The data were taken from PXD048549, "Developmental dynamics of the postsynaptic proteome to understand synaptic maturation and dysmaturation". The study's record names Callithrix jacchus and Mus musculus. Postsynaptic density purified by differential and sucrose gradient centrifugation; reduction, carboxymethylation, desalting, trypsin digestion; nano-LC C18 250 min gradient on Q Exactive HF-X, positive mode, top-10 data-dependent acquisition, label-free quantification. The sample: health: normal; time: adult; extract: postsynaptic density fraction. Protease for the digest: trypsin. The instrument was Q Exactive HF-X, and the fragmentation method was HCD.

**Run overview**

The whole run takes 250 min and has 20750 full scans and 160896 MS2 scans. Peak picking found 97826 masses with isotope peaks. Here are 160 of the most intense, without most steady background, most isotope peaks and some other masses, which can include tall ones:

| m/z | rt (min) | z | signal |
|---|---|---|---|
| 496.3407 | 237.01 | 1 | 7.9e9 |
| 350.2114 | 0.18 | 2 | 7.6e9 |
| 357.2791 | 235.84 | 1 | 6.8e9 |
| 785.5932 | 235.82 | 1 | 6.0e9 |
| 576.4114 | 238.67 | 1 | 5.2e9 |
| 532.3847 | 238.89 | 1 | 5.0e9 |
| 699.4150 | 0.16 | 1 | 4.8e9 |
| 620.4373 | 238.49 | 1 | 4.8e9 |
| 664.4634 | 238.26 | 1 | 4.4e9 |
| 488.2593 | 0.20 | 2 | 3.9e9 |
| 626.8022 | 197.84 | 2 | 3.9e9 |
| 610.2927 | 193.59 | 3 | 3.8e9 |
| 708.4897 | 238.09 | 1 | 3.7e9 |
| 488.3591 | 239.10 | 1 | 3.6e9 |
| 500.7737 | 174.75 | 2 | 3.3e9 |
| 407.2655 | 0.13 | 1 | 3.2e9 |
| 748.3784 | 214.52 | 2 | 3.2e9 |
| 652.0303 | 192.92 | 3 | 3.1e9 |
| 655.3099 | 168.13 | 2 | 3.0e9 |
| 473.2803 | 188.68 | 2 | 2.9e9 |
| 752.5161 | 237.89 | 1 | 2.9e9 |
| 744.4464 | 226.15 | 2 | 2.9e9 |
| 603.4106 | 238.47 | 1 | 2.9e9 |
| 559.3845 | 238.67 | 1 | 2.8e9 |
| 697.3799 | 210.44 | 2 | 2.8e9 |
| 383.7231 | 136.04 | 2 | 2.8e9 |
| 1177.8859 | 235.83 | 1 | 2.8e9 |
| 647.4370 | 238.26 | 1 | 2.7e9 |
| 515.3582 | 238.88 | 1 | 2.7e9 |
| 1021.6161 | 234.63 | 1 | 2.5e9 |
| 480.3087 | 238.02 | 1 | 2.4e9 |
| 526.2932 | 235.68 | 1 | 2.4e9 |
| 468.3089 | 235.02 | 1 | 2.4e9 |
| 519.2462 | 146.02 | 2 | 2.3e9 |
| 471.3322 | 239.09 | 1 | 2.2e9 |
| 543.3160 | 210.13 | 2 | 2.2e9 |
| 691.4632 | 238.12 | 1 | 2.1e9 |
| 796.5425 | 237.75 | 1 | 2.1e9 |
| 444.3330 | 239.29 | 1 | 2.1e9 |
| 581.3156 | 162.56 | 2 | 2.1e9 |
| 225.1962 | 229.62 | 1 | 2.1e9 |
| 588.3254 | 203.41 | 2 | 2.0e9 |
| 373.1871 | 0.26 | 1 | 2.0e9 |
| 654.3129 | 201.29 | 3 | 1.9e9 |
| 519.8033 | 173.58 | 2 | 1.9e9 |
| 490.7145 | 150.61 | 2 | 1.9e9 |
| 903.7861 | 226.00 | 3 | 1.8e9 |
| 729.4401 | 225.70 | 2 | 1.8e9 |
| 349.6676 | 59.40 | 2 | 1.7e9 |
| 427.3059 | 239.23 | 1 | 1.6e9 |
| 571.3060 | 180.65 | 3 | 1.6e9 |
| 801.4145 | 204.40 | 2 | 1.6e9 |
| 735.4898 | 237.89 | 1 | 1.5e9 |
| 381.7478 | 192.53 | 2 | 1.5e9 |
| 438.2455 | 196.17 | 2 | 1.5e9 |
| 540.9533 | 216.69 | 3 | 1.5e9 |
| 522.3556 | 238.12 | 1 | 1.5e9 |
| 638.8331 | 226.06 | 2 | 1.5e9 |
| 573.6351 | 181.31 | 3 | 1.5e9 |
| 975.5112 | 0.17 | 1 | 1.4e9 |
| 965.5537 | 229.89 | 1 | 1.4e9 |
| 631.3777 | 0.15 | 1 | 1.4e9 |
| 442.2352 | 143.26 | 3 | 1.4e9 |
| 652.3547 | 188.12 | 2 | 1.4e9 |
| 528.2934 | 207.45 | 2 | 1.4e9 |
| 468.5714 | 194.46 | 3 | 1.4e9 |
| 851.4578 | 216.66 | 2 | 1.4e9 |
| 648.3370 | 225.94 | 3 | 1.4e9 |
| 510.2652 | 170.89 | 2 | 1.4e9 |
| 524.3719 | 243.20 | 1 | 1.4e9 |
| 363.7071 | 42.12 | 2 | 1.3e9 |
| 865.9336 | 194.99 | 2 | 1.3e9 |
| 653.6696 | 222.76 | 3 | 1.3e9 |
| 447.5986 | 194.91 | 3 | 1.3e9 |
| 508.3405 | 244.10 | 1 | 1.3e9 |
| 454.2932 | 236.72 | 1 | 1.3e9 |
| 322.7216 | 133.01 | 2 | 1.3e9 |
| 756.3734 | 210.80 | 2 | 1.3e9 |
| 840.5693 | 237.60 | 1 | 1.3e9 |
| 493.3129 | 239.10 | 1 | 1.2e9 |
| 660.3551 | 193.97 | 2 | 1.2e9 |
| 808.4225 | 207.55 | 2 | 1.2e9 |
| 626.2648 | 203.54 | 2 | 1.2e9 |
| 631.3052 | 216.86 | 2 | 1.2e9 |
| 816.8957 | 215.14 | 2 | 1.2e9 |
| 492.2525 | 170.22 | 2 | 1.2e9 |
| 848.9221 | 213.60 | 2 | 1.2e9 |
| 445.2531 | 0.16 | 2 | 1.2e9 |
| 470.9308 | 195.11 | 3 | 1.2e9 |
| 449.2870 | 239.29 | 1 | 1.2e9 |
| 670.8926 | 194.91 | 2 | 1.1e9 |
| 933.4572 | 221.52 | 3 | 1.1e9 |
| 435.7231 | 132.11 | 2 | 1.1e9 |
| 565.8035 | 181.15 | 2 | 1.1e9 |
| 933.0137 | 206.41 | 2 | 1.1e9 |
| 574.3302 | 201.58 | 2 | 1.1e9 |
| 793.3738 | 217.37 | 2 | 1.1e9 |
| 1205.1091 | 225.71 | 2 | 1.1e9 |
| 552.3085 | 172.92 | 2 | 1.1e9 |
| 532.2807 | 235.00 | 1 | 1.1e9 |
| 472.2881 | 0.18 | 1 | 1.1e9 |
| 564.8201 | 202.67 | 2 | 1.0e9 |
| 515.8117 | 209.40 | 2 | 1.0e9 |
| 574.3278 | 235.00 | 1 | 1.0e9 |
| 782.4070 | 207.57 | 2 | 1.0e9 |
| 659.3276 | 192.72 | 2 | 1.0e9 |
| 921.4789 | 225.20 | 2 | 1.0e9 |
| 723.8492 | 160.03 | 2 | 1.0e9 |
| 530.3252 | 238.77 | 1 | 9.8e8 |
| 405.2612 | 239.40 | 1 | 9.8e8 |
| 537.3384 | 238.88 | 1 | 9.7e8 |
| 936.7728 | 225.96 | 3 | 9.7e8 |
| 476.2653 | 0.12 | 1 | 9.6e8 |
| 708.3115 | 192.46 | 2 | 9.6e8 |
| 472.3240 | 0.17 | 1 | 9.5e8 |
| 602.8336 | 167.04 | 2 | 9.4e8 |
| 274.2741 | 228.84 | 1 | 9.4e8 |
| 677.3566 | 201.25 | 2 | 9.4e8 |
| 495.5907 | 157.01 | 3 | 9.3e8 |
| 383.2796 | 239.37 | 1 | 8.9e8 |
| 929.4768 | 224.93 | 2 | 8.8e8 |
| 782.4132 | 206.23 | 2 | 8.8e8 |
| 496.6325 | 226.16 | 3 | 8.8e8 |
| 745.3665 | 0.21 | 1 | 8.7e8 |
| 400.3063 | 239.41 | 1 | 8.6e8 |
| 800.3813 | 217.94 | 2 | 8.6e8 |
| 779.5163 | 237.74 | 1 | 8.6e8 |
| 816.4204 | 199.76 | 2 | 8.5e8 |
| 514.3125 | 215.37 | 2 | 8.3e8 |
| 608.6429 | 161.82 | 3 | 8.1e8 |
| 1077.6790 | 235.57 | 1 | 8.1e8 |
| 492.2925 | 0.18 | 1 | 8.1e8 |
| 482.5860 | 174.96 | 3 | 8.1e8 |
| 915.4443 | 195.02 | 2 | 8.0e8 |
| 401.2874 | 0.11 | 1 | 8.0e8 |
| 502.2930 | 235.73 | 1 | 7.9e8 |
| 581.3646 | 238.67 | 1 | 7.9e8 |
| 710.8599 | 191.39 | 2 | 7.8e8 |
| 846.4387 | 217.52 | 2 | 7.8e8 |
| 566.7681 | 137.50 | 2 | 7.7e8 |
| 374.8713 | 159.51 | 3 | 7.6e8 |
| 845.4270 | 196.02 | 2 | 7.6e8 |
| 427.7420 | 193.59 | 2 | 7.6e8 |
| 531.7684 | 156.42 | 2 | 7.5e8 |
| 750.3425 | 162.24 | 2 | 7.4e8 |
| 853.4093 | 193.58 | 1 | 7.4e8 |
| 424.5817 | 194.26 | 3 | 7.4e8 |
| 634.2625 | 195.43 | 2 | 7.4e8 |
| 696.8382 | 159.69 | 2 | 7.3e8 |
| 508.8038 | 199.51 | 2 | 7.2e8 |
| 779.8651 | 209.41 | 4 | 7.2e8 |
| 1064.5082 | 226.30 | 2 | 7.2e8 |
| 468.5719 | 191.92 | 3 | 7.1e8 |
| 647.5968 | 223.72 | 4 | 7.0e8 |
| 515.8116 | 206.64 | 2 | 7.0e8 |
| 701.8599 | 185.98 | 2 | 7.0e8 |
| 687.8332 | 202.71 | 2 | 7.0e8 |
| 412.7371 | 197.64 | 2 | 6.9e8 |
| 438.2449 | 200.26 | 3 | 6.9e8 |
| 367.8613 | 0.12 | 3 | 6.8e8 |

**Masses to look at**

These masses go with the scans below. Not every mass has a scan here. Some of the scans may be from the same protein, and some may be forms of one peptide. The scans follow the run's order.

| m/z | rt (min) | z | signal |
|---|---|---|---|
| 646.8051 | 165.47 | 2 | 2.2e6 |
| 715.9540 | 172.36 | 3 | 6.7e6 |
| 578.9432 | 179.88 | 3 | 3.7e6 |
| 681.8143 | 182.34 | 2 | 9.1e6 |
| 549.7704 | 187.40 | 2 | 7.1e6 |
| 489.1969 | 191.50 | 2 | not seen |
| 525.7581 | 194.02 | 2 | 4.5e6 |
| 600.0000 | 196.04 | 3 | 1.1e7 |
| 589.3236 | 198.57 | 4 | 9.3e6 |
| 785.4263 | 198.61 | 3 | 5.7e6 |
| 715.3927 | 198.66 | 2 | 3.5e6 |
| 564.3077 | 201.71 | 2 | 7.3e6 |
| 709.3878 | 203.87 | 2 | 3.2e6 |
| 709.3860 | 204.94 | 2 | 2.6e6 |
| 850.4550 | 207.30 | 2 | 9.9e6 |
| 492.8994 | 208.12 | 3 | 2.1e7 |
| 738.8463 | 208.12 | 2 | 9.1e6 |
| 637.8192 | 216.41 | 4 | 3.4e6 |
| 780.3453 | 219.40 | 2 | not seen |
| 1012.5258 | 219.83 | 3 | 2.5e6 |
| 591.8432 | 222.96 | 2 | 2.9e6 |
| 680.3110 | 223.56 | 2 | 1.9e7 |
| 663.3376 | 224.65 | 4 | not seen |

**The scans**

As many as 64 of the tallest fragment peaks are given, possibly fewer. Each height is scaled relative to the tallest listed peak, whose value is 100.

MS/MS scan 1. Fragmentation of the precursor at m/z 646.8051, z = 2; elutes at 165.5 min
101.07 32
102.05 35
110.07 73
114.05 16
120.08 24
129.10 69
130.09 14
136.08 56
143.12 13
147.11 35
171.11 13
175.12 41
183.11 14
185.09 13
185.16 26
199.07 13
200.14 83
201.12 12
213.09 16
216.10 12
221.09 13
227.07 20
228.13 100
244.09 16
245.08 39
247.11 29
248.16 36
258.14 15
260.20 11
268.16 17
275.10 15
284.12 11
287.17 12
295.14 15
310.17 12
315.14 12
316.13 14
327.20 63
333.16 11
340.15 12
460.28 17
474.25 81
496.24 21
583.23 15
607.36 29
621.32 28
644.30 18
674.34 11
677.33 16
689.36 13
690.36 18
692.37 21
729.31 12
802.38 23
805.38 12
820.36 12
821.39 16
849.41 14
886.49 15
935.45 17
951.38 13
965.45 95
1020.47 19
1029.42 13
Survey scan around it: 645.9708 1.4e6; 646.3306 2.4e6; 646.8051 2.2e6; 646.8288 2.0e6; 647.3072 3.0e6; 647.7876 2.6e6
Peptide matches: {"IC(+58.01)NQVLVC(+58.01)ER": "55%", "PSSSSEDKPETK with an M+1 precursor": "15%"}
Explained peaks, assuming the first:
101.07 32 imm(Q)
102.05 35 imm(E)
110.07 73 ?
114.05 16 ?
120.08 24 ?
129.10 69 ?
130.09 14 ?
136.08 56 ?
143.12 13 ?
147.11 35 ?
171.11 13 ?
175.12 41 y1
183.11 14 ?
185.09 13 ?
185.16 26 ?
199.07 13 ?
200.14 83 ?
201.12 12 ?
213.09 16 ?
216.10 12 ?
221.09 13 ?
227.07 20 ?
228.13 100 ?
244.09 16 ?
245.08 39 ?
247.11 29 a2
248.16 36 ?
258.14 15 ?
260.20 11 ?
268.16 17 ?
275.10 15 b2
284.12 11 ?
287.17 12 ?
295.14 15 ?
310.17 12 ?
315.14 12 ?
316.13 14 ?
327.20 63 ?
333.16 11 ?
340.15 12 ?
460.28 17 ?
474.25 81 ?
496.24 21 ?
583.23 15 ?
607.36 29 ?
621.32 28 ?
644.30 18 ?
674.34 11 ?
677.33 16 y5
689.36 13 ?
690.36 18 ?
692.37 21 ?
729.31 12 ?
802.38 23 ?
805.38 12 ?
820.36 12 ?
821.39 16 ?
849.41 14 ?
886.49 15 ?
935.45 17 ?
951.38 13 ?
965.45 95 ?
1020.47 19 ?
1029.42 13 ?
Probable second peptide in the scan: RDNEVDGQDYHFVVSR, 3+, precursor 645.97. Ions: 460.28 is y4, 607.36 is y5, 729.31 is b6, 1029.42 is b9

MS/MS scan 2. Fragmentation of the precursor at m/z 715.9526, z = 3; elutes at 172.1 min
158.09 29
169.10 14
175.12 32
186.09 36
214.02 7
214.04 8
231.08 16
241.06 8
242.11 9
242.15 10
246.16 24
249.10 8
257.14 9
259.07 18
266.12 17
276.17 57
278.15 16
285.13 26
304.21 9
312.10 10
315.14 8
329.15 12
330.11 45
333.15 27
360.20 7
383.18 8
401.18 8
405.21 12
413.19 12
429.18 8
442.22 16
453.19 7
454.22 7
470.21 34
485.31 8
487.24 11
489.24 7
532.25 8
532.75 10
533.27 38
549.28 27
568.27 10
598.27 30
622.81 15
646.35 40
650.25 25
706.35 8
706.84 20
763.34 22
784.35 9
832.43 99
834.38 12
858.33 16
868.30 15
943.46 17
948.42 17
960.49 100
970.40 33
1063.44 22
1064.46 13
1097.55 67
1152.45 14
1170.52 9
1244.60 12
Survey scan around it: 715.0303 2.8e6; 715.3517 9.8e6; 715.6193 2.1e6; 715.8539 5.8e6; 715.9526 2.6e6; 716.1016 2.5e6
Peptide matches: {"C(+58.01)PAVC(+58.01)TC(+58.01)TKDNALC(+58.01)ENAR with an M+2 precursor": "99%"}
Explained peaks:
158.09 29 y1-NH3
169.10 14 ?
175.12 32 y1
186.09 36 ?
214.02 7 ?
214.04 8 ?
231.08 16 a2
241.06 8 b2-H2O
242.11 9 ?
242.15 10 ?
246.16 24 y2
249.10 8 ?
257.14 9 ?
259.07 18 b2
266.12 17 ?
276.17 57 ?
278.15 16 ?
285.13 26 ?
304.21 9 ?
312.10 10 b3-H2O
315.14 8 ?
329.15 12 ?
330.11 45 b3
333.15 27 ?
360.20 7 y3
383.18 8 ?
401.18 8 a4
405.21 12 ?
413.19 12 ?
429.18 8 b4
442.22 16 ?
453.19 7 ?
454.22 7 ?
470.21 34 ?
485.31 8 ?
487.24 11 ?
489.24 7 y4
532.25 8 ?
532.75 10 ?
533.27 38 ?
549.28 27 ?
568.27 10 ?
598.27 30 ?
622.81 15 ?
646.35 40 ?
650.25 25 y5
706.35 8 ?
706.84 20 ?
763.34 22 y6
784.35 9 ?
832.43 99 ?
834.38 12 y7
858.33 16 y14 2+
868.30 15 ?
943.46 17 ?
948.42 17 y8
960.49 100 ?
970.40 33 ?
1063.44 22 y9
1064.46 13 ?
1097.55 67 ?
1152.45 14 ?
1170.52 9 ?
1244.60 12 ?

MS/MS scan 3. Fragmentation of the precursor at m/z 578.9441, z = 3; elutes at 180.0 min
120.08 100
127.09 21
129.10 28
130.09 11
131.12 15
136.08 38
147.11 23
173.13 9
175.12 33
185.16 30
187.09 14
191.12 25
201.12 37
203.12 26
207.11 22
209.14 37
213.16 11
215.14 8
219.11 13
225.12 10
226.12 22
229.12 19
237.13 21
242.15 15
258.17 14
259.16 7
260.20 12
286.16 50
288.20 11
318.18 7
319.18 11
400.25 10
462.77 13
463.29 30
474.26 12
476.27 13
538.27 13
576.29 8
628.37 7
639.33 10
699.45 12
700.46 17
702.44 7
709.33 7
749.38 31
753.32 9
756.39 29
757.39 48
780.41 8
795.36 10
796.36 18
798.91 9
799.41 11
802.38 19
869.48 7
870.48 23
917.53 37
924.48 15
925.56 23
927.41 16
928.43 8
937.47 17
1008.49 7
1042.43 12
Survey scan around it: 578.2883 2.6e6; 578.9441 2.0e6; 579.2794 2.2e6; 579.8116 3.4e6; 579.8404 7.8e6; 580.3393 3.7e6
Peptide matches: {"VLQGSITHC(+58.01)AEPYMK": "60%"}
Explained peaks:
120.08 100 ?
127.09 21 ?
129.10 28 y1-H2O
130.09 11 y1-NH3
131.12 15 ?
136.08 38 imm(Y)
147.11 23 y1
173.13 9 ?
175.12 33 ?
185.16 30 a2
187.09 14 ?
191.12 25 ?
201.12 37 ?
203.12 26 ?
207.11 22 ?
209.14 37 ?
213.16 11 b2
215.14 8 ?
219.11 13 ?
225.12 10 ?
226.12 22 ?
229.12 19 ?
237.13 21 ?
242.15 15 ?
258.17 14 ?
259.16 7 ?
260.20 12 ?
286.16 50 ?
288.20 11 ?
318.18 7 ?
319.18 11 ?
400.25 10 ?
462.77 13 ?
463.29 30 ?
474.26 12 ?
476.27 13 ?
538.27 13 y4
576.29 8 ?
628.37 7 ?
639.33 10 ?
699.45 12 ?
700.46 17 ?
702.44 7 ?
709.33 7 ?
749.38 31 ?
753.32 9 y13-NH3 2+
756.39 29 ?
757.39 48 ?
780.41 8 ?
795.36 10 ?
796.36 18 ?
798.91 9 ?
799.41 11 ?
802.38 19 ?
869.48 7 ?
870.48 23 ?
917.53 37 ?
924.48 15 ?
925.56 23 ?
927.41 16 ?
928.43 8 ?
937.47 17 ?
1008.49 7 ?
1042.43 12 ?

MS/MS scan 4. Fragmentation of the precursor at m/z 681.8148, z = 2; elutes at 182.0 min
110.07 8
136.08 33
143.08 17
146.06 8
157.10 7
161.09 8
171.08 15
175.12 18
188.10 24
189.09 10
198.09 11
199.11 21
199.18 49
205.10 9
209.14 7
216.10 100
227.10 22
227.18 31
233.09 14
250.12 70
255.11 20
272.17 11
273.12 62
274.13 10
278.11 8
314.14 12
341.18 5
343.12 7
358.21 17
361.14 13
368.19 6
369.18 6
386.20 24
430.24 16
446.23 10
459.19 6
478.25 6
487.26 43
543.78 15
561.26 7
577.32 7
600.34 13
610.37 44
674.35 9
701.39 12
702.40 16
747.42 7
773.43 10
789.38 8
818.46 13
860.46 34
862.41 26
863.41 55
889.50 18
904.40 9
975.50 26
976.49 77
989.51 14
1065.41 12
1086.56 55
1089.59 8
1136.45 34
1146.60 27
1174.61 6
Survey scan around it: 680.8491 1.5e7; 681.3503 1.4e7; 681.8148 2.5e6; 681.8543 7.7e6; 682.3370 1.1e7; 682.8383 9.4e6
Peptide matches: {"ILAC(+58.01)DDLDEAAR": "90%"}
Explained peaks:
110.07 8 ?
136.08 33 ?
143.08 17 ?
146.06 8 ?
157.10 7 ?
161.09 8 ?
171.08 15 ?
175.12 18 y1
188.10 24 ?
189.09 10 ?
198.09 11 ?
199.11 21 ?
199.18 49 a2
205.10 9 ?
209.14 7 ?
216.10 100 ?
227.10 22 ?
227.18 31 b2
233.09 14 ?
250.12 70 ?
255.11 20 ?
272.17 11 ?
273.12 62 ?
274.13 10 ?
278.11 8 ?
314.14 12 ?
341.18 5 ?
343.12 7 ?
358.21 17 ?
361.14 13 ?
368.19 6 ?
369.18 6 ?
386.20 24 ?
430.24 16 ?
446.23 10 y4
459.19 6 ?
478.25 6 ?
487.26 43 ?
543.78 15 ?
561.26 7 y5
577.32 7 ?
600.34 13 ?
610.37 44 ?
674.35 9 y6
701.39 12 ?
702.40 16 ?
747.42 7 ?
773.43 10 ?
789.38 8 y7
818.46 13 ?
860.46 34 ?
862.41 26 ?
863.41 55 ?
889.50 18 ?
904.40 9 y8
975.50 26 ?
976.49 77 ?
989.51 14 ?
1065.41 12 y9
1086.56 55 ?
1089.59 8 ?
1136.45 34 y10
1146.60 27 ?
1174.61 6 ?
Probable second peptide in the scan: NYPESYPQLPR, 2+, precursor 682.34. Ions: 272.17 is y2, 278.11 is b2, 610.37 is y5, 773.43 is y6, 860.46 is y7, 989.51 is y8, 1086.56 is y9

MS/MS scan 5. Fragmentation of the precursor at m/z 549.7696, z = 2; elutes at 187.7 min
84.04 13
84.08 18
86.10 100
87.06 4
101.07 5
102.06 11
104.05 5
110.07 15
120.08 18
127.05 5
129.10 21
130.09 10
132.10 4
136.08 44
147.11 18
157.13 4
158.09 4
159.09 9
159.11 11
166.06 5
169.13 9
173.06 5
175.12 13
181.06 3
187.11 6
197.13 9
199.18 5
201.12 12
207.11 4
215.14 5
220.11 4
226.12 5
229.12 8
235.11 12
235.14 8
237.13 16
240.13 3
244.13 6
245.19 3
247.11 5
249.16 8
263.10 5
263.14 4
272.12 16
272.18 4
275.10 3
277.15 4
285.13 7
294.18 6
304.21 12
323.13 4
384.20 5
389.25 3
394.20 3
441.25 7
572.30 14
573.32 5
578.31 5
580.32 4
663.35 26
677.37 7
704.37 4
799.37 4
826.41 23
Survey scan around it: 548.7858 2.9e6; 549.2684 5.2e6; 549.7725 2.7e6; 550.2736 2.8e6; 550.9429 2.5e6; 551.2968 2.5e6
Peptide matches: {"GDVYIC(+58.01)LTR with an M+1 precursor": "98%"}
Explained peaks:
84.04 13 ?
84.08 18 ?
86.10 100 imm(L/I)
87.06 4 ?
101.07 5 ?
102.06 11 ?
104.05 5 ?
110.07 15 ?
120.08 18 ?
127.05 5 ?
129.10 21 ?
130.09 10 ?
132.10 4 ?
136.08 44 imm(Y)
147.11 18 ?
157.13 4 ?
158.09 4 y1-NH3
159.09 9 ?
159.11 11 ?
166.06 5 ?
169.13 9 ?
173.06 5 b2
175.12 13 y1
181.06 3 ?
187.11 6 ?
197.13 9 ?
199.18 5 ?
201.12 12 ?
207.11 4 ?
215.14 5 ?
220.11 4 ?
226.12 5 ?
229.12 8 ?
235.11 12 ?
235.14 8 ?
237.13 16 ?
240.13 3 ?
244.13 6 a3
245.19 3 ?
247.11 5 ?
249.16 8 ?
263.10 5 ?
263.14 4 ?
272.12 16 b3
272.18 4 ?
275.10 3 ?
277.15 4 ?
285.13 7 ?
294.18 6 ?
304.21 12 ?
323.13 4 ?
384.20 5 ?
389.25 3 y3
394.20 3 ?
441.25 7 ?
572.30 14 ?
573.32 5 ?
578.31 5 ?
580.32 4 ?
663.35 26 y5
677.37 7 ?
704.37 4 ?
799.37 4 ?
826.41 23 y6

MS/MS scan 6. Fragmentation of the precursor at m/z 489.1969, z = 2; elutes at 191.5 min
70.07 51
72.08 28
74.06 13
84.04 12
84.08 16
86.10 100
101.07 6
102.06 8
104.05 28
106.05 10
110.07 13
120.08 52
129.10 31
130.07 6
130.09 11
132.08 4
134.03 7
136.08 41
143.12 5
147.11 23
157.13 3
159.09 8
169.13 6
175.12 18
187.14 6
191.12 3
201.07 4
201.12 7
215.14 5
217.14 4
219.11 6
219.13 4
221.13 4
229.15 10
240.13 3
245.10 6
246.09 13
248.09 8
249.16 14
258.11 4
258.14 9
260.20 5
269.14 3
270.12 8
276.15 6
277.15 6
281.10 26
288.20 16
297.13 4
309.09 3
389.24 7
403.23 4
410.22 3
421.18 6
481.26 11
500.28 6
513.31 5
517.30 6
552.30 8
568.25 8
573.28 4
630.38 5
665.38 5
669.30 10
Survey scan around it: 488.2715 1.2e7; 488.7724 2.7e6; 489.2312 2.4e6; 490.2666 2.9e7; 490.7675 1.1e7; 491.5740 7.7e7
Peptide matches: {"C(+58.01)FTFMDR": "95%"}
Explained peaks:
70.07 51 ?
72.08 28 ?
74.06 13 imm(T)
84.04 12 ?
84.08 16 ?
86.10 100 ?
101.07 6 ?
102.06 8 ?
104.05 28 imm(M)
106.05 10 ?
110.07 13 ?
120.08 52 imm(F)
129.10 31 ?
130.07 6 ?
130.09 11 ?
132.08 4 ?
134.03 7 a1
136.08 41 ?
143.12 5 ?
147.11 23 ?
157.13 3 ?
159.09 8 ?
169.13 6 ?
175.12 18 y1
187.14 6 ?
191.12 3 ?
201.07 4 ?
201.12 7 ?
215.14 5 ?
217.14 4 ?
219.11 6 ?
219.13 4 ?
221.13 4 ?
229.15 10 ?
240.13 3 ?
245.10 6 ?
246.09 13 ?
248.09 8 ?
249.16 14 ?
258.11 4 ?
258.14 9 ?
260.20 5 ?
269.14 3 ?
270.12 8 ?
276.15 6 ?
277.15 6 ?
281.10 26 a2
288.20 16 ?
297.13 4 ?
309.09 3 b2
389.24 7 ?
403.23 4 ?
410.22 3 ?
421.18 6 y3
481.26 11 ?
500.28 6 ?
513.31 5 ?
517.30 6 ?
552.30 8 ?
568.25 8 y4
573.28 4 ?
630.38 5 ?
665.38 5 ?
669.30 10 y5

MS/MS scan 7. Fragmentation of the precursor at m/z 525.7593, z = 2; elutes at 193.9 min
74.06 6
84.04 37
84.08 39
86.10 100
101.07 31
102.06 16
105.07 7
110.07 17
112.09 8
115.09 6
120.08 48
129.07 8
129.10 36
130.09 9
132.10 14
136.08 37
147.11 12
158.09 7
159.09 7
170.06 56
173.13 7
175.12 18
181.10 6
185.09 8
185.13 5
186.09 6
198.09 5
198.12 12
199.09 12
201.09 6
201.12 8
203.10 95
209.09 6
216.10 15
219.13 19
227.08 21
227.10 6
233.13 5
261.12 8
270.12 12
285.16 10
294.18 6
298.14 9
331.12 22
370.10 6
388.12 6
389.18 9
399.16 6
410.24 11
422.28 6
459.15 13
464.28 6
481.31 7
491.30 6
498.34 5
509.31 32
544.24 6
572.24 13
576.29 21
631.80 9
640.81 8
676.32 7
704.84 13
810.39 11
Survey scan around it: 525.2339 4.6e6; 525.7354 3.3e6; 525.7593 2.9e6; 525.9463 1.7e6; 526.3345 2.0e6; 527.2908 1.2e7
Peptide matches: {"SQDLPYQSL": "35%"}
Explained peaks:
74.06 6 ?
84.04 37 imm(Q-NH3)
84.08 39 ?
86.10 100 imm(L/I)
101.07 31 imm(Q)
102.06 16 ?
105.07 7 ?
110.07 17 ?
112.09 8 ?
115.09 6 ?
120.08 48 ?
129.07 8 ?
129.10 36 ?
130.09 9 ?
132.10 14 y1
136.08 37 imm(Y)
147.11 12 ?
158.09 7 ?
159.09 7 ?
170.06 56 ?
173.13 7 ?
175.12 18 ?
181.10 6 ?
185.09 8 ?
185.13 5 ?
186.09 6 ?
198.09 5 b2-H2O
198.12 12 ?
199.09 12 ?
201.09 6 ?
201.12 8 y2-H2O
203.10 95 ?
209.09 6 ?
216.10 15 b2
219.13 19 y2
227.08 21 ?
227.10 6 ?
233.13 5 ?
261.12 8 ?
270.12 12 ?
285.16 10 ?
294.18 6 ?
298.14 9 ?
331.12 22 b3
370.10 6 ?
388.12 6 ?
389.18 9 internal-PYQ
399.16 6 ?
410.24 11 ?
422.28 6 ?
459.15 13 ?
464.28 6 ?
481.31 7 ?
491.30 6 ?
498.34 5 ?
509.31 32 ?
544.24 6 ?
572.24 13 ?
576.29 21 ?
631.80 9 ?
640.81 8 ?
676.32 7 ?
704.84 13 ?
810.39 11 ?

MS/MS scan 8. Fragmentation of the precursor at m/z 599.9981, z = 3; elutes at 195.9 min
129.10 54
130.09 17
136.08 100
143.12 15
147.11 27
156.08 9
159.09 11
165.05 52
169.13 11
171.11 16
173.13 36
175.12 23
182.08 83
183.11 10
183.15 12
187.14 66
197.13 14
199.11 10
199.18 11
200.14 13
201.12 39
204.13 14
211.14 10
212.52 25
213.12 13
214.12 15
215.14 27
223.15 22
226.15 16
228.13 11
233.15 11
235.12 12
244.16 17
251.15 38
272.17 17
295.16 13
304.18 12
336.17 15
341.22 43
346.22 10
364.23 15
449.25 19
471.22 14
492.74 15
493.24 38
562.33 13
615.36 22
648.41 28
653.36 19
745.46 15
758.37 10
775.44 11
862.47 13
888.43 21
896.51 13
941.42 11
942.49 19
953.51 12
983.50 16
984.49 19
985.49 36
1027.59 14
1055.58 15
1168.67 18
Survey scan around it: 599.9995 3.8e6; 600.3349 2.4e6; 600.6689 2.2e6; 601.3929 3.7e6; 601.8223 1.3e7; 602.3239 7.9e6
Peptide matches: {"TPHLILSSSSQRPVIY": "99%"}
Explained peaks:
129.10 54 ?
130.09 17 ?
136.08 100 imm(Y)
143.12 15 ?
147.11 27 ?
156.08 9 ?
159.09 11 ?
165.05 52 ?
169.13 11 ?
171.11 16 a2
173.13 36 ?
175.12 23 ?
182.08 83 y1
183.11 10 ?
183.15 12 ?
187.14 66 ?
197.13 14 ?
199.11 10 b2
199.18 11 ?
200.14 13 ?
201.12 39 ?
204.13 14 ?
211.14 10 ?
212.52 25 ?
213.12 13 ?
214.12 15 ?
215.14 27 ?
223.15 22 ?
226.15 16 ?
228.13 11 ?
233.15 11 ?
235.12 12 ?
244.16 17 ?
251.15 38 ?
272.17 17 ?
295.16 13 y2
304.18 12 ?
336.17 15 b3
341.22 43 ?
346.22 10 ?
364.23 15 internal-HLI
449.25 19 b4
471.22 14 ?
492.74 15 ?
493.24 38 ?
562.33 13 b5
615.36 22 ?
648.41 28 ?
653.36 19 ?
745.46 15 ?
758.37 10 ?
775.44 11 y6
862.47 13 y7
888.43 21 ?
896.51 13 ?
941.42 11 ?
942.49 19 ?
953.51 12 ?
983.50 16 ?
984.49 19 ?
985.49 36 ?
1027.59 14 ?
1055.58 15 ?
1168.67 18 ?

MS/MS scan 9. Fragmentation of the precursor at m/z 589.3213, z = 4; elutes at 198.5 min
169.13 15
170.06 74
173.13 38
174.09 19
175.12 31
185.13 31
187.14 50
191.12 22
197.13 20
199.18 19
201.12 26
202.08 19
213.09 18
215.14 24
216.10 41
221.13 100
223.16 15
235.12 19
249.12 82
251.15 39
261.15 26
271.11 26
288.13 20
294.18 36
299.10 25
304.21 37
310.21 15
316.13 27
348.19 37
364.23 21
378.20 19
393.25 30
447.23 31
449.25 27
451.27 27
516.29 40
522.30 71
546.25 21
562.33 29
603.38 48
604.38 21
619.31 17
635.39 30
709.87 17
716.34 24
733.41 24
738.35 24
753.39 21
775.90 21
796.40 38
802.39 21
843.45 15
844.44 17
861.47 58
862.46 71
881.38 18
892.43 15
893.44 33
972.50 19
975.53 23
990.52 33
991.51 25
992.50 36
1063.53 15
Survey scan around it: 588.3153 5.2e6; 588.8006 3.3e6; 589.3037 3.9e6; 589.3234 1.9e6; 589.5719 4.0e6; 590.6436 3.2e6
Compared with scan 8, the neutral mass is about 556.28 Da heavier. Shared peaks include scan 8's b4 and b5. Moved by the same mass: scan 8's y1 to 738.35 (y5 here).
Peptide matches: {"TPHLILSSSSQRPVIYQWNK": "90%"}
Explained peaks:
169.13 15 ?
170.06 74 ?
173.13 38 ?
174.09 19 ?
175.12 31 ?
185.13 31 ?
187.14 50 ?
191.12 22 ?
197.13 20 ?
199.18 19 ?
201.12 26 ?
202.08 19 ?
213.09 18 ?
215.14 24 ?
216.10 41 ?
221.13 100 ?
223.16 15 ?
235.12 19 ?
249.12 82 ?
251.15 39 ?
261.15 26 y2
271.11 26 ?
288.13 20 ?
294.18 36 ?
299.10 25 ?
304.21 37 ?
310.21 15 ?
316.13 27 ?
348.19 37 ?
364.23 21 ?
378.20 19 ?
393.25 30 ?
447.23 31 y3
449.25 27 b4
451.27 27 ?
516.29 40 ?
522.30 71 ?
546.25 21 ?
562.33 29 b5
603.38 48 ?
604.38 21 ?
619.31 17 ?
635.39 30 ?
709.87 17 y11 2+
716.34 24 ?
733.41 24 ?
738.35 24 y5
753.39 21 y12 2+
775.90 21 ?
796.40 38 ?
802.39 21 ?
843.45 15 ?
844.44 17 ?
861.47 58 ?
862.46 71 ?
881.38 18 ?
892.43 15 ?
893.44 33 ?
972.50 19 ?
975.53 23 ?
990.52 33 ?
991.51 25 ?
992.50 36 ?
1063.53 15 ?

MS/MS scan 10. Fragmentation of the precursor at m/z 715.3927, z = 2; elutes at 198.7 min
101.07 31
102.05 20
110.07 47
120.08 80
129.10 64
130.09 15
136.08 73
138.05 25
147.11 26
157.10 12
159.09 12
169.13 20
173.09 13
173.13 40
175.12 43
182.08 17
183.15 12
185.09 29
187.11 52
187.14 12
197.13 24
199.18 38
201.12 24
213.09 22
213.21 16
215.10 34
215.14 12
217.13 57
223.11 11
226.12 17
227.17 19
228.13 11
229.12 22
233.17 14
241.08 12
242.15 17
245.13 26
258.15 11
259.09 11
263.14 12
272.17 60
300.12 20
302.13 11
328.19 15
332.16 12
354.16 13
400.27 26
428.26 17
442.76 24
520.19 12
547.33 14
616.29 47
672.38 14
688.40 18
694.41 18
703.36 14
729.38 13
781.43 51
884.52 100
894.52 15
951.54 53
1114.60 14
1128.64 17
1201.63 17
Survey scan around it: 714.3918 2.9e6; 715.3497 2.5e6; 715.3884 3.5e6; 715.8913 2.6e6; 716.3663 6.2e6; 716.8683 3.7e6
Peptide matches: {"DVSPFPVNAGVTVK": "90%"}
Explained peaks:
101.07 31 ?
102.05 20 ?
110.07 47 ?
120.08 80 imm(F)
129.10 64 y1-H2O
130.09 15 y1-NH3
136.08 73 ?
138.05 25 ?
147.11 26 y1
157.10 12 ?
159.09 12 ?
169.13 20 ?
173.09 13 ?
173.13 40 ?
175.12 43 ?
182.08 17 ?
183.15 12 ?
185.09 29 ?
187.11 52 a2
187.14 12 ?
197.13 24 ?
199.18 38 ?
201.12 24 ?
213.09 22 ?
213.21 16 ?
215.10 34 b2
215.14 12 ?
217.13 57 ?
223.11 11 ?
226.12 17 ?
227.17 19 ?
228.13 11 internal-AGV
229.12 22 ?
233.17 14 ?
241.08 12 ?
242.15 17 ?
245.13 26 ?
258.15 11 internal-GVT
259.09 11 ?
263.14 12 ?
272.17 60 ?
300.12 20 ?
302.13 11 b3
328.19 15 ?
332.16 12 ?
354.16 13 ?
400.27 26 ?
428.26 17 ?
442.76 24 y9 2+
520.19 12 ?
547.33 14 ?
616.29 47 ?
672.38 14 ?
688.40 18 y7
694.41 18 ?
703.36 14 ?
729.38 13 ?
781.43 51 ?
884.52 100 y9
894.52 15 ?
951.54 53 ?
1114.60 14 ?
1128.64 17 y11
1201.63 17 ?

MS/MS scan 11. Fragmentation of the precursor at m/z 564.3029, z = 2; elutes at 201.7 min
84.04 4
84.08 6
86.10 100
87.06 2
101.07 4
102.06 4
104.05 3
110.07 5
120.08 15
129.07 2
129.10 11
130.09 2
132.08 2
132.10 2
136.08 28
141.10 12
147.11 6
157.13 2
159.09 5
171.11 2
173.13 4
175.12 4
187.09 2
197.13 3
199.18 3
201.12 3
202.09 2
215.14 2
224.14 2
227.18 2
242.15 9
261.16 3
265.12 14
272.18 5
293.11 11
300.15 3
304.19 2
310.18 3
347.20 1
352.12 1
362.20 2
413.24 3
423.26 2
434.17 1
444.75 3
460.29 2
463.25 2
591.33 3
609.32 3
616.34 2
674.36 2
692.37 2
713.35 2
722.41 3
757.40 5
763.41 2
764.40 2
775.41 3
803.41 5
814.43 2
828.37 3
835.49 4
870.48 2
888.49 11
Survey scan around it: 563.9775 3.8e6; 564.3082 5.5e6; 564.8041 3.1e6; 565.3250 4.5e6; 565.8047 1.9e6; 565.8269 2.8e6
Peptide matches: {"YELIADIYK": "99%"}
Explained peaks:
84.04 4 imm(E-H2O)
84.08 6 imm(K-NH3)
86.10 100 imm(L/I)
87.06 2 ?
101.07 4 ?
102.06 4 imm(E)
104.05 3 ?
110.07 5 ?
120.08 15 ?
129.07 2 ?
129.10 11 y1-H2O
130.09 2 y1-NH3
132.08 2 ?
132.10 2 ?
136.08 28 imm(Y)
141.10 12 ?
147.11 6 y1
157.13 2 ?
159.09 5 ?
171.11 2 ?
173.13 4 ?
175.12 4 ?
187.09 2 ?
197.13 3 ?
199.18 3 internal-LI-CO
201.12 3 ?
202.09 2 ?
215.14 2 ?
224.14 2 ?
227.18 2 internal-LI
242.15 9 ?
261.16 3 ?
265.12 14 a2
272.18 5 ?
293.11 11 b2
300.15 3 internal-IAD
304.19 2 ?
310.18 3 y2
347.20 1 ?
352.12 1 ?
362.20 2 ?
413.24 3 internal-LIAD
423.26 2 y3
434.17 1 ?
444.75 3 ?
460.29 2 ?
463.25 2 ?
591.33 3 ?
609.32 3 y5
616.34 2 ?
674.36 2 ?
692.37 2 ?
713.35 2 ?
722.41 3 y6
757.40 5 ?
763.41 2 ?
764.40 2 ?
775.41 3 ?
803.41 5 ?
814.43 2 ?
828.37 3 ?
835.49 4 y7
870.48 2 ?
888.49 11 ?

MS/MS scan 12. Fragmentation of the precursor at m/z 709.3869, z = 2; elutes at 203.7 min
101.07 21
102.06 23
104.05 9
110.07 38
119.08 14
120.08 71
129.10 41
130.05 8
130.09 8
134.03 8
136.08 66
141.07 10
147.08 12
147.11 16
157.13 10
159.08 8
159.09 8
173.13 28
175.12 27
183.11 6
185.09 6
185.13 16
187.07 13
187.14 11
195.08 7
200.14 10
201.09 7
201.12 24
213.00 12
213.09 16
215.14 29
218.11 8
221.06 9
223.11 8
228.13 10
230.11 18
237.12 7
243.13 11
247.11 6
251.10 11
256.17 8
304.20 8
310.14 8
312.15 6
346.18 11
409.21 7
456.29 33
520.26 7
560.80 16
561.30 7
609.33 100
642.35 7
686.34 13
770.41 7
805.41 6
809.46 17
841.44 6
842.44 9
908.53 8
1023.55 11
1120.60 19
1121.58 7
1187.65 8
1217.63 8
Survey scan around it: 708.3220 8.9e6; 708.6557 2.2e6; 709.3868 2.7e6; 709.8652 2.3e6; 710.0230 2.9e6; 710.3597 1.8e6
Peptide matches: {"TVPPDVTSLSFVR": "99%"}
Explained peaks:
101.07 21 ?
102.06 23 ?
104.05 9 ?
110.07 38 ?
119.08 14 ?
120.08 71 imm(F)
129.10 41 ?
130.05 8 ?
130.09 8 ?
134.03 8 ?
136.08 66 ?
141.07 10 ?
147.08 12 ?
147.11 16 ?
157.13 10 ?
159.08 8 ?
159.09 8 ?
173.13 28 a2
175.12 27 y1
183.11 6 b2-H2O
185.09 6 ?
185.13 16 ?
187.07 13 ?
187.14 11 ?
195.08 7 ?
200.14 10 ?
201.09 7 ?
201.12 24 b2
213.00 12 ?
213.09 16 ?
215.14 29 ?
218.11 8 ?
221.06 9 ?
223.11 8 ?
228.13 10 ?
230.11 18 ?
237.12 7 ?
243.13 11 ?
247.11 6 ?
251.10 11 ?
256.17 8 ?
304.20 8 ?
310.14 8 internal-PPD
312.15 6 internal-PDV
346.18 11 ?
409.21 7 ?
456.29 33 ?
520.26 7 ?
560.80 16 y10 2+
561.30 7 ?
609.33 100 b6
642.35 7 ?
686.34 13 ?
770.41 7 ?
805.41 6 ?
809.46 17 y7
841.44 6 ?
842.44 9 ?
908.53 8 y8
1023.55 11 y9
1120.60 19 y10
1121.58 7 ?
1187.65 8 ?
1217.63 8 y11

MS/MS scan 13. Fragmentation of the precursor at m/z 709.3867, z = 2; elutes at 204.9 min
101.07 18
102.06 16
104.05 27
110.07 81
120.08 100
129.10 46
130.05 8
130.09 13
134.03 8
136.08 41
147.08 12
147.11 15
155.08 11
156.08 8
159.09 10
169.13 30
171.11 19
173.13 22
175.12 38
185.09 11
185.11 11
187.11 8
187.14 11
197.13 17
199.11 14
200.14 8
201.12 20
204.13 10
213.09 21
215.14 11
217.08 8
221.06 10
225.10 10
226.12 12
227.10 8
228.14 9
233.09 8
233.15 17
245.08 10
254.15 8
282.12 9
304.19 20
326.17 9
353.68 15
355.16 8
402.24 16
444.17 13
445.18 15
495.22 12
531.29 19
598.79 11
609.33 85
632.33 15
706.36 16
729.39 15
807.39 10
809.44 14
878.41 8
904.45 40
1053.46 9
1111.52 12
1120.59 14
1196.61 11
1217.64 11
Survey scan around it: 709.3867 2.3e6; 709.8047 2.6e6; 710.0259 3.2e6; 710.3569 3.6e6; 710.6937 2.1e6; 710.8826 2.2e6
Same precursor as scan 12. The peaks in common include that scan's b2, b6, y1, y7, y10 and y11.
Peptide matches: {"TVPPDVTSLSFVR": "90%"}
Explained peaks:
101.07 18 ?
102.06 16 ?
104.05 27 ?
110.07 81 ?
120.08 100 imm(F)
129.10 46 ?
130.05 8 ?
130.09 13 ?
134.03 8 ?
136.08 41 ?
147.08 12 ?
147.11 15 ?
155.08 11 ?
156.08 8 ?
159.09 10 ?
169.13 30 ?
171.11 19 ?
173.13 22 a2
175.12 38 y1
185.09 11 ?
185.11 11 ?
187.11 8 ?
187.14 11 ?
197.13 17 ?
199.11 14 ?
200.14 8 ?
201.12 20 b2
204.13 10 ?
213.09 21 ?
215.14 11 ?
217.08 8 ?
221.06 10 ?
225.10 10 ?
226.12 12 ?
227.10 8 ?
228.14 9 ?
233.09 8 ?
233.15 17 ?
245.08 10 ?
254.15 8 ?
282.12 9 ?
304.19 20 ?
326.17 9 ?
353.68 15 ?
355.16 8 ?
402.24 16 ?
444.17 13 ?
445.18 15 ?
495.22 12 ?
531.29 19 ?
598.79 11 ?
609.33 85 b6
632.33 15 ?
706.36 16 ?
729.39 15 ?
807.39 10 ?
809.44 14 y7
878.41 8 ?
904.45 40 ?
1053.46 9 ?
1111.52 12 ?
1120.59 14 y10
1196.61 11 ?
1217.64 11 y11

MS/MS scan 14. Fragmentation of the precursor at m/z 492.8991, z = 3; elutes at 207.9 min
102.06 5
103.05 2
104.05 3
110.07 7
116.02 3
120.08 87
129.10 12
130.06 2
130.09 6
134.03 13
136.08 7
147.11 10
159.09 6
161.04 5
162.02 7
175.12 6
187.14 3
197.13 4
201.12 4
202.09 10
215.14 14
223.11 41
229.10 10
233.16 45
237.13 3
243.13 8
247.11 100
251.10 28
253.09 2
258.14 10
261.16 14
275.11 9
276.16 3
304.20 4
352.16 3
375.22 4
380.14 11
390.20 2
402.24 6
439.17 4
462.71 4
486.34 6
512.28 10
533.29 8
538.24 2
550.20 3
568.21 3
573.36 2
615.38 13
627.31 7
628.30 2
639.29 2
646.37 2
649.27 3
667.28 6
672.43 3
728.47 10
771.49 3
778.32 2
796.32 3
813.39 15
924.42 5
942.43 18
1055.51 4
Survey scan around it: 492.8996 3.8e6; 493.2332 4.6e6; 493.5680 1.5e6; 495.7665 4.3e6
Peptide matches: {"C(+58.01)IFLEWDHVEK": "99%"}
Explained peaks:
102.06 5 imm(E)
103.05 2 ?
104.05 3 ?
110.07 7 imm(H)
116.02 3 ?
120.08 87 imm(F)
129.10 12 y1-H2O
130.06 2 ?
130.09 6 y1-NH3
134.03 13 a1
136.08 7 ?
147.11 10 y1
159.09 6 imm(W)
161.04 5 ?
162.02 7 ?
175.12 6 ?
187.14 3 ?
197.13 4 ?
201.12 4 ?
202.09 10 ?
215.14 14 internal-LE-CO
223.11 41 ?
229.10 10 ?
233.16 45 internal-IF-CO
237.13 3 internal-HV
243.13 8 internal-LE
247.11 100 a2
251.10 28 ?
253.09 2 internal-DH
258.14 10 y2-H2O
261.16 14 internal-IF
275.11 9 b2
276.16 3 y2
304.20 4 ?
352.16 3 internal-DHV
375.22 4 y3
380.14 11 ?
390.20 2 internal-FLE
402.24 6 ?
439.17 4 internal-WDH
462.71 4 y7-H2O 2+
486.34 6 ?
512.28 10 y4
533.29 8 ?
538.24 2 internal-WDHV
550.20 3 ?
568.21 3 internal-EWDH
573.36 2 ?
615.38 13 ?
627.31 7 y5
628.30 2 ?
639.29 2 ?
646.37 2 ?
649.27 3 ?
667.28 6 ?
672.43 3 ?
728.47 10 ?
771.49 3 ?
778.32 2 ?
796.32 3 ?
813.39 15 y6
924.42 5 y7-H2O
942.43 18 y7
1055.51 4 y8

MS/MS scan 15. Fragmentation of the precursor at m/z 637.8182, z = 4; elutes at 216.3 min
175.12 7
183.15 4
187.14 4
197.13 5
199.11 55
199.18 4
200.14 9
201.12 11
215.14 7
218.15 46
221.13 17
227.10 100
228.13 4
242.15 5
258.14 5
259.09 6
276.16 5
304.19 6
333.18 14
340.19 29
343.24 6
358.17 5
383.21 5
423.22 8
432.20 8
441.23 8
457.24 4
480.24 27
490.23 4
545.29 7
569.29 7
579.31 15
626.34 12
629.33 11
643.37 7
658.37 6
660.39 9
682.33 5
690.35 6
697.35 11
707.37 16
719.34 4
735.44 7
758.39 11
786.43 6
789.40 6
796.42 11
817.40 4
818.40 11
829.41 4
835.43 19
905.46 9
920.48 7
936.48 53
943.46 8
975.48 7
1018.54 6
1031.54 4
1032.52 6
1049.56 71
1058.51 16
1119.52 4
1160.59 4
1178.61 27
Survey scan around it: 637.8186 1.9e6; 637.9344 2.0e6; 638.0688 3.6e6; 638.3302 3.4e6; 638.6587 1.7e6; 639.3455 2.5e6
Peptide matches: {"FFHLIQLGDGSYNLNFYKDEK": "90%"}
Explained peaks:
175.12 7 ?
183.15 4 ?
187.14 4 ?
197.13 5 ?
199.11 55 ?
199.18 4 ?
200.14 9 ?
201.12 11 ?
215.14 7 ?
218.15 46 ?
221.13 17 ?
227.10 100 ?
228.13 4 ?
242.15 5 ?
258.14 5 y2-H2O
259.09 6 ?
276.16 5 y2
304.19 6 ?
333.18 14 ?
340.19 29 ?
343.24 6 ?
358.17 5 ?
383.21 5 ?
423.22 8 ?
432.20 8 b3
441.23 8 ?
457.24 4 ?
480.24 27 ?
490.23 4 ?
545.29 7 b4
569.29 7 ?
579.31 15 ?
626.34 12 ?
629.33 11 ?
643.37 7 ?
658.37 6 b5
660.39 9 ?
682.33 5 y5
690.35 6 ?
697.35 11 ?
707.37 16 ?
719.34 4 ?
735.44 7 ?
758.39 11 ?
786.43 6 b6
789.40 6 ?
796.42 11 ?
817.40 4 ?
818.40 11 ?
829.41 4 y6
835.43 19 ?
905.46 9 ?
920.48 7 ?
936.48 53 ?
943.46 8 y7
975.48 7 ?
1018.54 6 ?
1031.54 4 ?
1032.52 6 ?
1049.56 71 ?
1058.51 16 ?
1119.52 4 ?
1160.59 4 ?
1178.61 27 ?

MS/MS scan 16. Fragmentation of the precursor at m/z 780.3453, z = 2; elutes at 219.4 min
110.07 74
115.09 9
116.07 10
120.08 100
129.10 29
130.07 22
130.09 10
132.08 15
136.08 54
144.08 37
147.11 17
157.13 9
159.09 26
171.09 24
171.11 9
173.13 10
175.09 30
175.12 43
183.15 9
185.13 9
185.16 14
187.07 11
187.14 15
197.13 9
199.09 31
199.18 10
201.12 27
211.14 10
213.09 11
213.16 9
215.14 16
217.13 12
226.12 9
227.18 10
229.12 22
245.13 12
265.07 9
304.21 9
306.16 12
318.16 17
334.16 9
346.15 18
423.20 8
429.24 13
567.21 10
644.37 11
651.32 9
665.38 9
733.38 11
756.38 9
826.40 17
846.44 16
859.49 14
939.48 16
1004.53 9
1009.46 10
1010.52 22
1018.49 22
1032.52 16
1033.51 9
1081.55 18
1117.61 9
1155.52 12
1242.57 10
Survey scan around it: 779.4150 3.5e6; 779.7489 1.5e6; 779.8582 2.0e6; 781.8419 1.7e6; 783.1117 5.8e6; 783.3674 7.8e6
Peptide matches: {"ADMC(+58.01)AALC(+58.01)YEILK": "99%"}
Explained peaks:
110.07 74 ?
115.09 9 ?
116.07 10 ?
120.08 100 ?
129.10 29 y1-H2O
130.07 22 ?
130.09 10 y1-NH3
132.08 15 ?
136.08 54 imm(Y)
144.08 37 ?
147.11 17 y1
157.13 9 ?
159.09 26 ?
171.09 24 ?
171.11 9 ?
173.13 10 ?
175.09 30 ?
175.12 43 ?
183.15 9 ?
185.13 9 ?
185.16 14 ?
187.07 11 b2
187.14 15 ?
197.13 9 ?
199.09 31 ?
199.18 10 ?
201.12 27 ?
211.14 10 ?
213.09 11 ?
213.16 9 ?
215.14 16 ?
217.13 12 ?
226.12 9 ?
227.18 10 ?
229.12 22 ?
245.13 12 ?
265.07 9 ?
304.21 9 ?
306.16 12 ?
318.16 17 ?
334.16 9 ?
346.15 18 ?
423.20 8 ?
429.24 13 ?
567.21 10 ?
644.37 11 ?
651.32 9 ?
665.38 9 y5
733.38 11 ?
756.38 9 ?
826.40 17 y6
846.44 16 ?
859.49 14 ?
939.48 16 y7
1004.53 9 ?
1009.46 10 ?
1010.52 22 y8
1018.49 22 ?
1032.52 16 ?
1033.51 9 ?
1081.55 18 y9
1117.61 9 ?
1155.52 12 ?
1242.57 10 y10

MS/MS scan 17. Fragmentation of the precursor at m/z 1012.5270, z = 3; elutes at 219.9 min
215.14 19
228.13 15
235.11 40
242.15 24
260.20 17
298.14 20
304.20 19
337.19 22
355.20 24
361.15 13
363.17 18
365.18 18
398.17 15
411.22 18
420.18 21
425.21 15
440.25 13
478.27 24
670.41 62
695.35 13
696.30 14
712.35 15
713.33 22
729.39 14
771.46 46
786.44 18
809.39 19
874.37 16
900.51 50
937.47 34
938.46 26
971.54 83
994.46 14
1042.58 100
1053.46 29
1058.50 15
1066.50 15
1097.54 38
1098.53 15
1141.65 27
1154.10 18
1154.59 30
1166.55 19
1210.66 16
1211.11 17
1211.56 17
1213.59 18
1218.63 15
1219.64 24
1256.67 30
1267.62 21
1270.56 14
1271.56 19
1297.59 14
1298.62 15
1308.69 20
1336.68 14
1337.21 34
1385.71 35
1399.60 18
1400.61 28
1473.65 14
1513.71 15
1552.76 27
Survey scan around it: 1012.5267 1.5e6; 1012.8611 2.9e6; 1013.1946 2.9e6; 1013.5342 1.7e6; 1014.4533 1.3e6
Peptide matches: {"SFQGPVLIGSSHGGVNIEDVAAETPEAIIK": "99%"}
Explained peaks:
215.14 19 ?
228.13 15 internal-NI
235.11 40 b2
242.15 24 internal-VAA
260.20 17 y2
298.14 20 internal-PEA
304.20 19 ?
337.19 22 ?
355.20 24 ?
361.15 13 ?
363.17 18 b3
365.18 18 ?
398.17 15 ?
411.22 18 internal-PEAI
420.18 21 b4
425.21 15 ?
440.25 13 ?
478.27 24 ?
670.41 62 y6
695.35 13 ?
696.30 14 ?
712.35 15 b7-NH3
713.33 22 ?
729.39 14 b7
771.46 46 y7
786.44 18 ?
809.39 19 ?
874.37 16 ?
900.51 50 y8
937.47 34 ?
938.46 26 ?
971.54 83 y9
994.46 14 ?
1042.58 100 y10
1053.46 29 ?
1058.50 15 ?
1066.50 15 ?
1097.54 38 y22 2+
1098.53 15 ?
1141.65 27 y11
1154.10 18 y23 2+
1154.59 30 ?
1166.55 19 ?
1210.66 16 y24 2+
1211.11 17 ?
1211.56 17 ?
1213.59 18 ?
1218.63 15 ?
1219.64 24 ?
1256.67 30 y12
1267.62 21 b13
1270.56 14 ?
1271.56 19 ?
1297.59 14 ?
1298.62 15 ?
1308.69 20 y26 2+
1336.68 14 ?
1337.21 34 y27 2+
1385.71 35 y13
1399.60 18 ?
1400.61 28 ?
1473.65 14 ?
1513.71 15 ?
1552.76 27 ?

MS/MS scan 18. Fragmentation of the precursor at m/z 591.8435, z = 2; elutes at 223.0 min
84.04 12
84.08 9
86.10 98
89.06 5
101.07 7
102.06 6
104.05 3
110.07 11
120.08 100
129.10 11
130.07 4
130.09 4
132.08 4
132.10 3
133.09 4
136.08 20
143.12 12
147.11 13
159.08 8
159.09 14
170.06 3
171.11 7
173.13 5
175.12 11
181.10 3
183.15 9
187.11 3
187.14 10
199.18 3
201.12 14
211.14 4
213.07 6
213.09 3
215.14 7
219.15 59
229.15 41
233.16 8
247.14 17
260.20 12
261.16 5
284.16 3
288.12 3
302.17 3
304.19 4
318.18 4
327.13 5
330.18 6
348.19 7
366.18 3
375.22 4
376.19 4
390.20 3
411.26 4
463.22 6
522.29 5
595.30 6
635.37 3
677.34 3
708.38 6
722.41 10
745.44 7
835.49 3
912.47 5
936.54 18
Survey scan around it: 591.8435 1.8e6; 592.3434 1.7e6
Peptide matches: {"FVTLSLFDIK": "99%"}
Explained peaks:
84.04 12 ?
84.08 9 imm(K-NH3)
86.10 98 imm(L/I)
89.06 5 ?
101.07 7 ?
102.06 6 ?
104.05 3 ?
110.07 11 ?
120.08 100 imm(F)
129.10 11 y1-H2O
130.07 4 ?
130.09 4 y1-NH3
132.08 4 ?
132.10 3 ?
133.09 4 ?
136.08 20 ?
143.12 12 ?
147.11 13 y1
159.08 8 ?
159.09 14 ?
170.06 3 ?
171.11 7 ?
173.13 5 internal-VT-CO
175.12 11 ?
181.10 3 ?
183.15 9 ?
187.11 3 ?
187.14 10 internal-TL-CO
199.18 3 ?
201.12 14 internal-VT
211.14 4 ?
213.07 6 ?
213.09 3 ?
215.14 7 internal-TL
219.15 59 a2
229.15 41 ?
233.16 8 internal-LF-CO
247.14 17 b2
260.20 12 y2
261.16 5 internal-LF
284.16 3 internal-TLS-H2O
288.12 3 ?
302.17 3 internal-TLS
304.19 4 ?
318.18 4 ?
327.13 5 ?
330.18 6 b3-H2O
348.19 7 b3
366.18 3 ?
375.22 4 y3
376.19 4 internal-LFD
390.20 3 ?
411.26 4 ?
463.22 6 internal-SLFD
522.29 5 y4
595.30 6 ?
635.37 3 y5
677.34 3 ?
708.38 6 ?
722.41 10 y6
745.44 7 ?
835.49 3 y7
912.47 5 ?
936.54 18 y8

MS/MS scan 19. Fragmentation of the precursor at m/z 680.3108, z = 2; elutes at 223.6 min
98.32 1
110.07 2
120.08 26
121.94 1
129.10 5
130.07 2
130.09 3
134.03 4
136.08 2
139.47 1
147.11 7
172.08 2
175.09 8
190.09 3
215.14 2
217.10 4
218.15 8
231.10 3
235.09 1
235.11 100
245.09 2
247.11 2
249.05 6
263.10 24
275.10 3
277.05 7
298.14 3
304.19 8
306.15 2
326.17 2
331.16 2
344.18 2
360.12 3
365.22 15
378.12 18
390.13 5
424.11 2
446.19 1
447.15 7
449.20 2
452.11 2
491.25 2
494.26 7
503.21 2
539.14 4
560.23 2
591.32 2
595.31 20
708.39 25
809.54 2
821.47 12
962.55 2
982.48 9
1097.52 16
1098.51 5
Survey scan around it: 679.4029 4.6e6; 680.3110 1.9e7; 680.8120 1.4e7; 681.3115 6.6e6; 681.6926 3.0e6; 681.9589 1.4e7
Peptide matches: {"DFDC(+58.01)IITEFAK": "99%"}
Explained peaks:
98.32 1 ?
110.07 2 ?
120.08 26 imm(F)
121.94 1 ?
129.10 5 y1-H2O
130.07 2 ?
130.09 3 y1-NH3
134.03 4 ?
136.08 2 ?
139.47 1 ?
147.11 7 y1
172.08 2 ?
175.09 8 ?
190.09 3 ?
215.14 2 internal-IT
217.10 4 ?
218.15 8 y2
231.10 3 internal-TE
235.09 1 ?
235.11 100 a2
245.09 2 b2-H2O
247.11 2 internal-C(+58.01)I-CO
249.05 6 internal-DC(+58.01)-CO
263.10 24 b2
275.10 3 internal-C(+58.01)I
277.05 7 internal-DC(+58.01)
298.14 3 ?
304.19 8 ?
306.15 2 ?
326.17 2 internal-ITE-H2O
331.16 2 ?
344.18 2 internal-ITE
360.12 3 b3-H2O
365.22 15 y3
378.12 18 b3
390.13 5 internal-DC(+58.01)I
424.11 2 internal-FDC(+58.01)
446.19 1 ?
447.15 7 ?
449.20 2 internal-TEFA
452.11 2 ?
491.25 2 internal-ITEF
494.26 7 y4
503.21 2 internal-DC(+58.01)II
539.14 4 b4
560.23 2 ?
591.32 2 ?
595.31 20 y5
708.39 25 y6
809.54 2 ?
821.47 12 y7
962.55 2 ?
982.48 9 y8
1097.52 16 y9
1098.51 5 ?

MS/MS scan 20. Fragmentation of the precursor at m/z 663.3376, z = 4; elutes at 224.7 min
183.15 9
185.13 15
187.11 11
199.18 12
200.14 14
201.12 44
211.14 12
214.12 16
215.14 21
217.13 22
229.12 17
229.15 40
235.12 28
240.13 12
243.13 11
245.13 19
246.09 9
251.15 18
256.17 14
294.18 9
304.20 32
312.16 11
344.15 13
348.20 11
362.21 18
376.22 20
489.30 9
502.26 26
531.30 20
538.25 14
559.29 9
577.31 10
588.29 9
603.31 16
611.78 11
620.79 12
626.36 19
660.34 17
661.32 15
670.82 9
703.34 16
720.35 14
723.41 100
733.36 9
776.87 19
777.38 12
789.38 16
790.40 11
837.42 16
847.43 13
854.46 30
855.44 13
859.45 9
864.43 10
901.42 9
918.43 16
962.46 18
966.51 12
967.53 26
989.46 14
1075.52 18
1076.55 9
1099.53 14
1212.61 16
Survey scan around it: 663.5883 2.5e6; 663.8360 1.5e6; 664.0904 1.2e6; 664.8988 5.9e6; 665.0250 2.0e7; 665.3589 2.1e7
Peptide matches: {"FPASYHHAVETVVNMLMPHITQK": "90%"}
Explained peaks:
183.15 9 ?
185.13 15 ?
187.11 11 ?
199.18 12 ?
200.14 14 ?
201.12 44 ?
211.14 12 ?
214.12 16 ?
215.14 21 ?
217.13 22 a2
229.12 17 ?
229.15 40 ?
235.12 28 ?
240.13 12 ?
243.13 11 ?
245.13 19 b2
246.09 9 ?
251.15 18 ?
256.17 14 ?
294.18 9 ?
304.20 32 ?
312.16 11 ?
344.15 13 ?
348.20 11 internal-PHI
362.21 18 y6 2+
376.22 20 y3
489.30 9 y4
502.26 26 ?
531.30 20 ?
538.25 14 ?
559.29 9 ?
577.31 10 internal-PHITQ
588.29 9 ?
603.31 16 ?
611.78 11 b11-H2O 2+
620.79 12 b11 2+
626.36 19 y5
660.34 17 ?
661.32 15 b12-H2O 2+
670.82 9 ?
703.34 16 ?
720.35 14 ?
723.41 100 y6
733.36 9 ?
776.87 19 b14 2+
777.38 12 ?
789.38 16 ?
790.40 11 ?
837.42 16 y7-NH3
847.43 13 ?
854.46 30 y7
855.44 13 ?
859.45 9 ?
864.43 10 ?
901.42 9 ?
918.43 16 ?
962.46 18 ?
966.51 12 ?
967.53 26 y8
989.46 14 ?
1075.52 18 ?
1076.55 9 ?
1099.53 14 ?
1212.61 16 y10

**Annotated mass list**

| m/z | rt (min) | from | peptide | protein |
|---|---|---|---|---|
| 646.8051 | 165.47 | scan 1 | IC(+58.01)NQVLVC(+58.01)ER (uncertain) | SUCLA2, if the peptide is right |
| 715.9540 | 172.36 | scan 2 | C(+58.01)PAVC(+58.01)TC(+58.01)TKDNALC(+58.01)ENAR with an M+2 precursor | LGI1 |
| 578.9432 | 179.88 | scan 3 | VLQGSITHC(+58.01)AEPYMK (uncertain) | DOCK9, if the peptide is right |
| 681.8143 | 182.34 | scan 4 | ILAC(+58.01)DDLDEAAR | SUCLA2 |
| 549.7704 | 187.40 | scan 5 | GDVYIC(+58.01)LTR with an M+1 precursor | LGI1 |
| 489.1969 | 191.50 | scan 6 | C(+58.01)FTFMDR | DOCK9 (or a close relative) |
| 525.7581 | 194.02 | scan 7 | SQDLPYQSL (only a guess) | LGI1, if the peptide is right |
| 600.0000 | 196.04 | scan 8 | TPHLILSSSSQRPVIY | LGI1 |
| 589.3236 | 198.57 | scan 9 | TPHLILSSSSQRPVIYQWNK | LGI1 |
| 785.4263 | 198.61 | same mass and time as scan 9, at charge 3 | TPHLILSSSSQRPVIYQWNK | LGI1 |
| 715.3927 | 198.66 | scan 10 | DVSPFPVNAGVTVK | DOCK9 |
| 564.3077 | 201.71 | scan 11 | YELIADIYK | DOCK9 |
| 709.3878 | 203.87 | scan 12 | TVPPDVTSLSFVR | LGI1 |
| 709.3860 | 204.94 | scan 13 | TVPPDVTSLSFVR | LGI1 |
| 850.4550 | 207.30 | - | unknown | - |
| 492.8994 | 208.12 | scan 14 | C(+58.01)IFLEWDHVEK | LGI1 |
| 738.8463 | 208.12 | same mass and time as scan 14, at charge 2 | C(+58.01)IFLEWDHVEK | LGI1 |
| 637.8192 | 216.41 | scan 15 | FFHLIQLGDGSYNLNFYKDEK | DOCK9 |
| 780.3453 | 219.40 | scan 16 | ADMC(+58.01)AALC(+58.01)YEILK | DOCK9 |
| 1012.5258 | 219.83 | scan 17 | SFQGPVLIGSSHGGVNIEDVAAETPEAIIK | SUCLA2 |
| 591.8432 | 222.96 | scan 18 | FVTLSLFDIK | DOCK9 |
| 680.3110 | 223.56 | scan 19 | DFDC(+58.01)IITEFAK | LGI1 |
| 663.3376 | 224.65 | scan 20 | FPASYHHAVETVVNMLMPHITQK | DOCK9 |

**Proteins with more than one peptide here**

- Scans 2, 5, 8, 9, 12, 13, 14 and 19: 7 peptides of Leucine-rich glioma-inactivated protein 1 (LGI1, A0A2R8MNW8). These scans cover residues 127-144, 149-161, 303-313, 345-355, 481-500 and 527-535 of its 642 residues. Scan 7 may belong here too.
- Scans 4 and 17: 2 peptides of Succinate--CoA ligase [ADP-forming] subunit beta, mitochondrial (SUCLA2, U3BKC5). These scans cover residues 176-205 and 427-438 of its 463 residues. Scan 1 may belong here too.
- Scans 6, 10, 11, 15, 16, 18 and 20: 7 peptides of Dedicator of cytokinesis 9 (DOCK9, F7IN37). These scans cover residues 202-222, 399-408, 1021-1043, 1065-1071, 1216-1229, 1527-1539 and 1786-1794 of its 2160 residues. 1 of the peptides could also come from a close relative. Scan 3 may belong here too.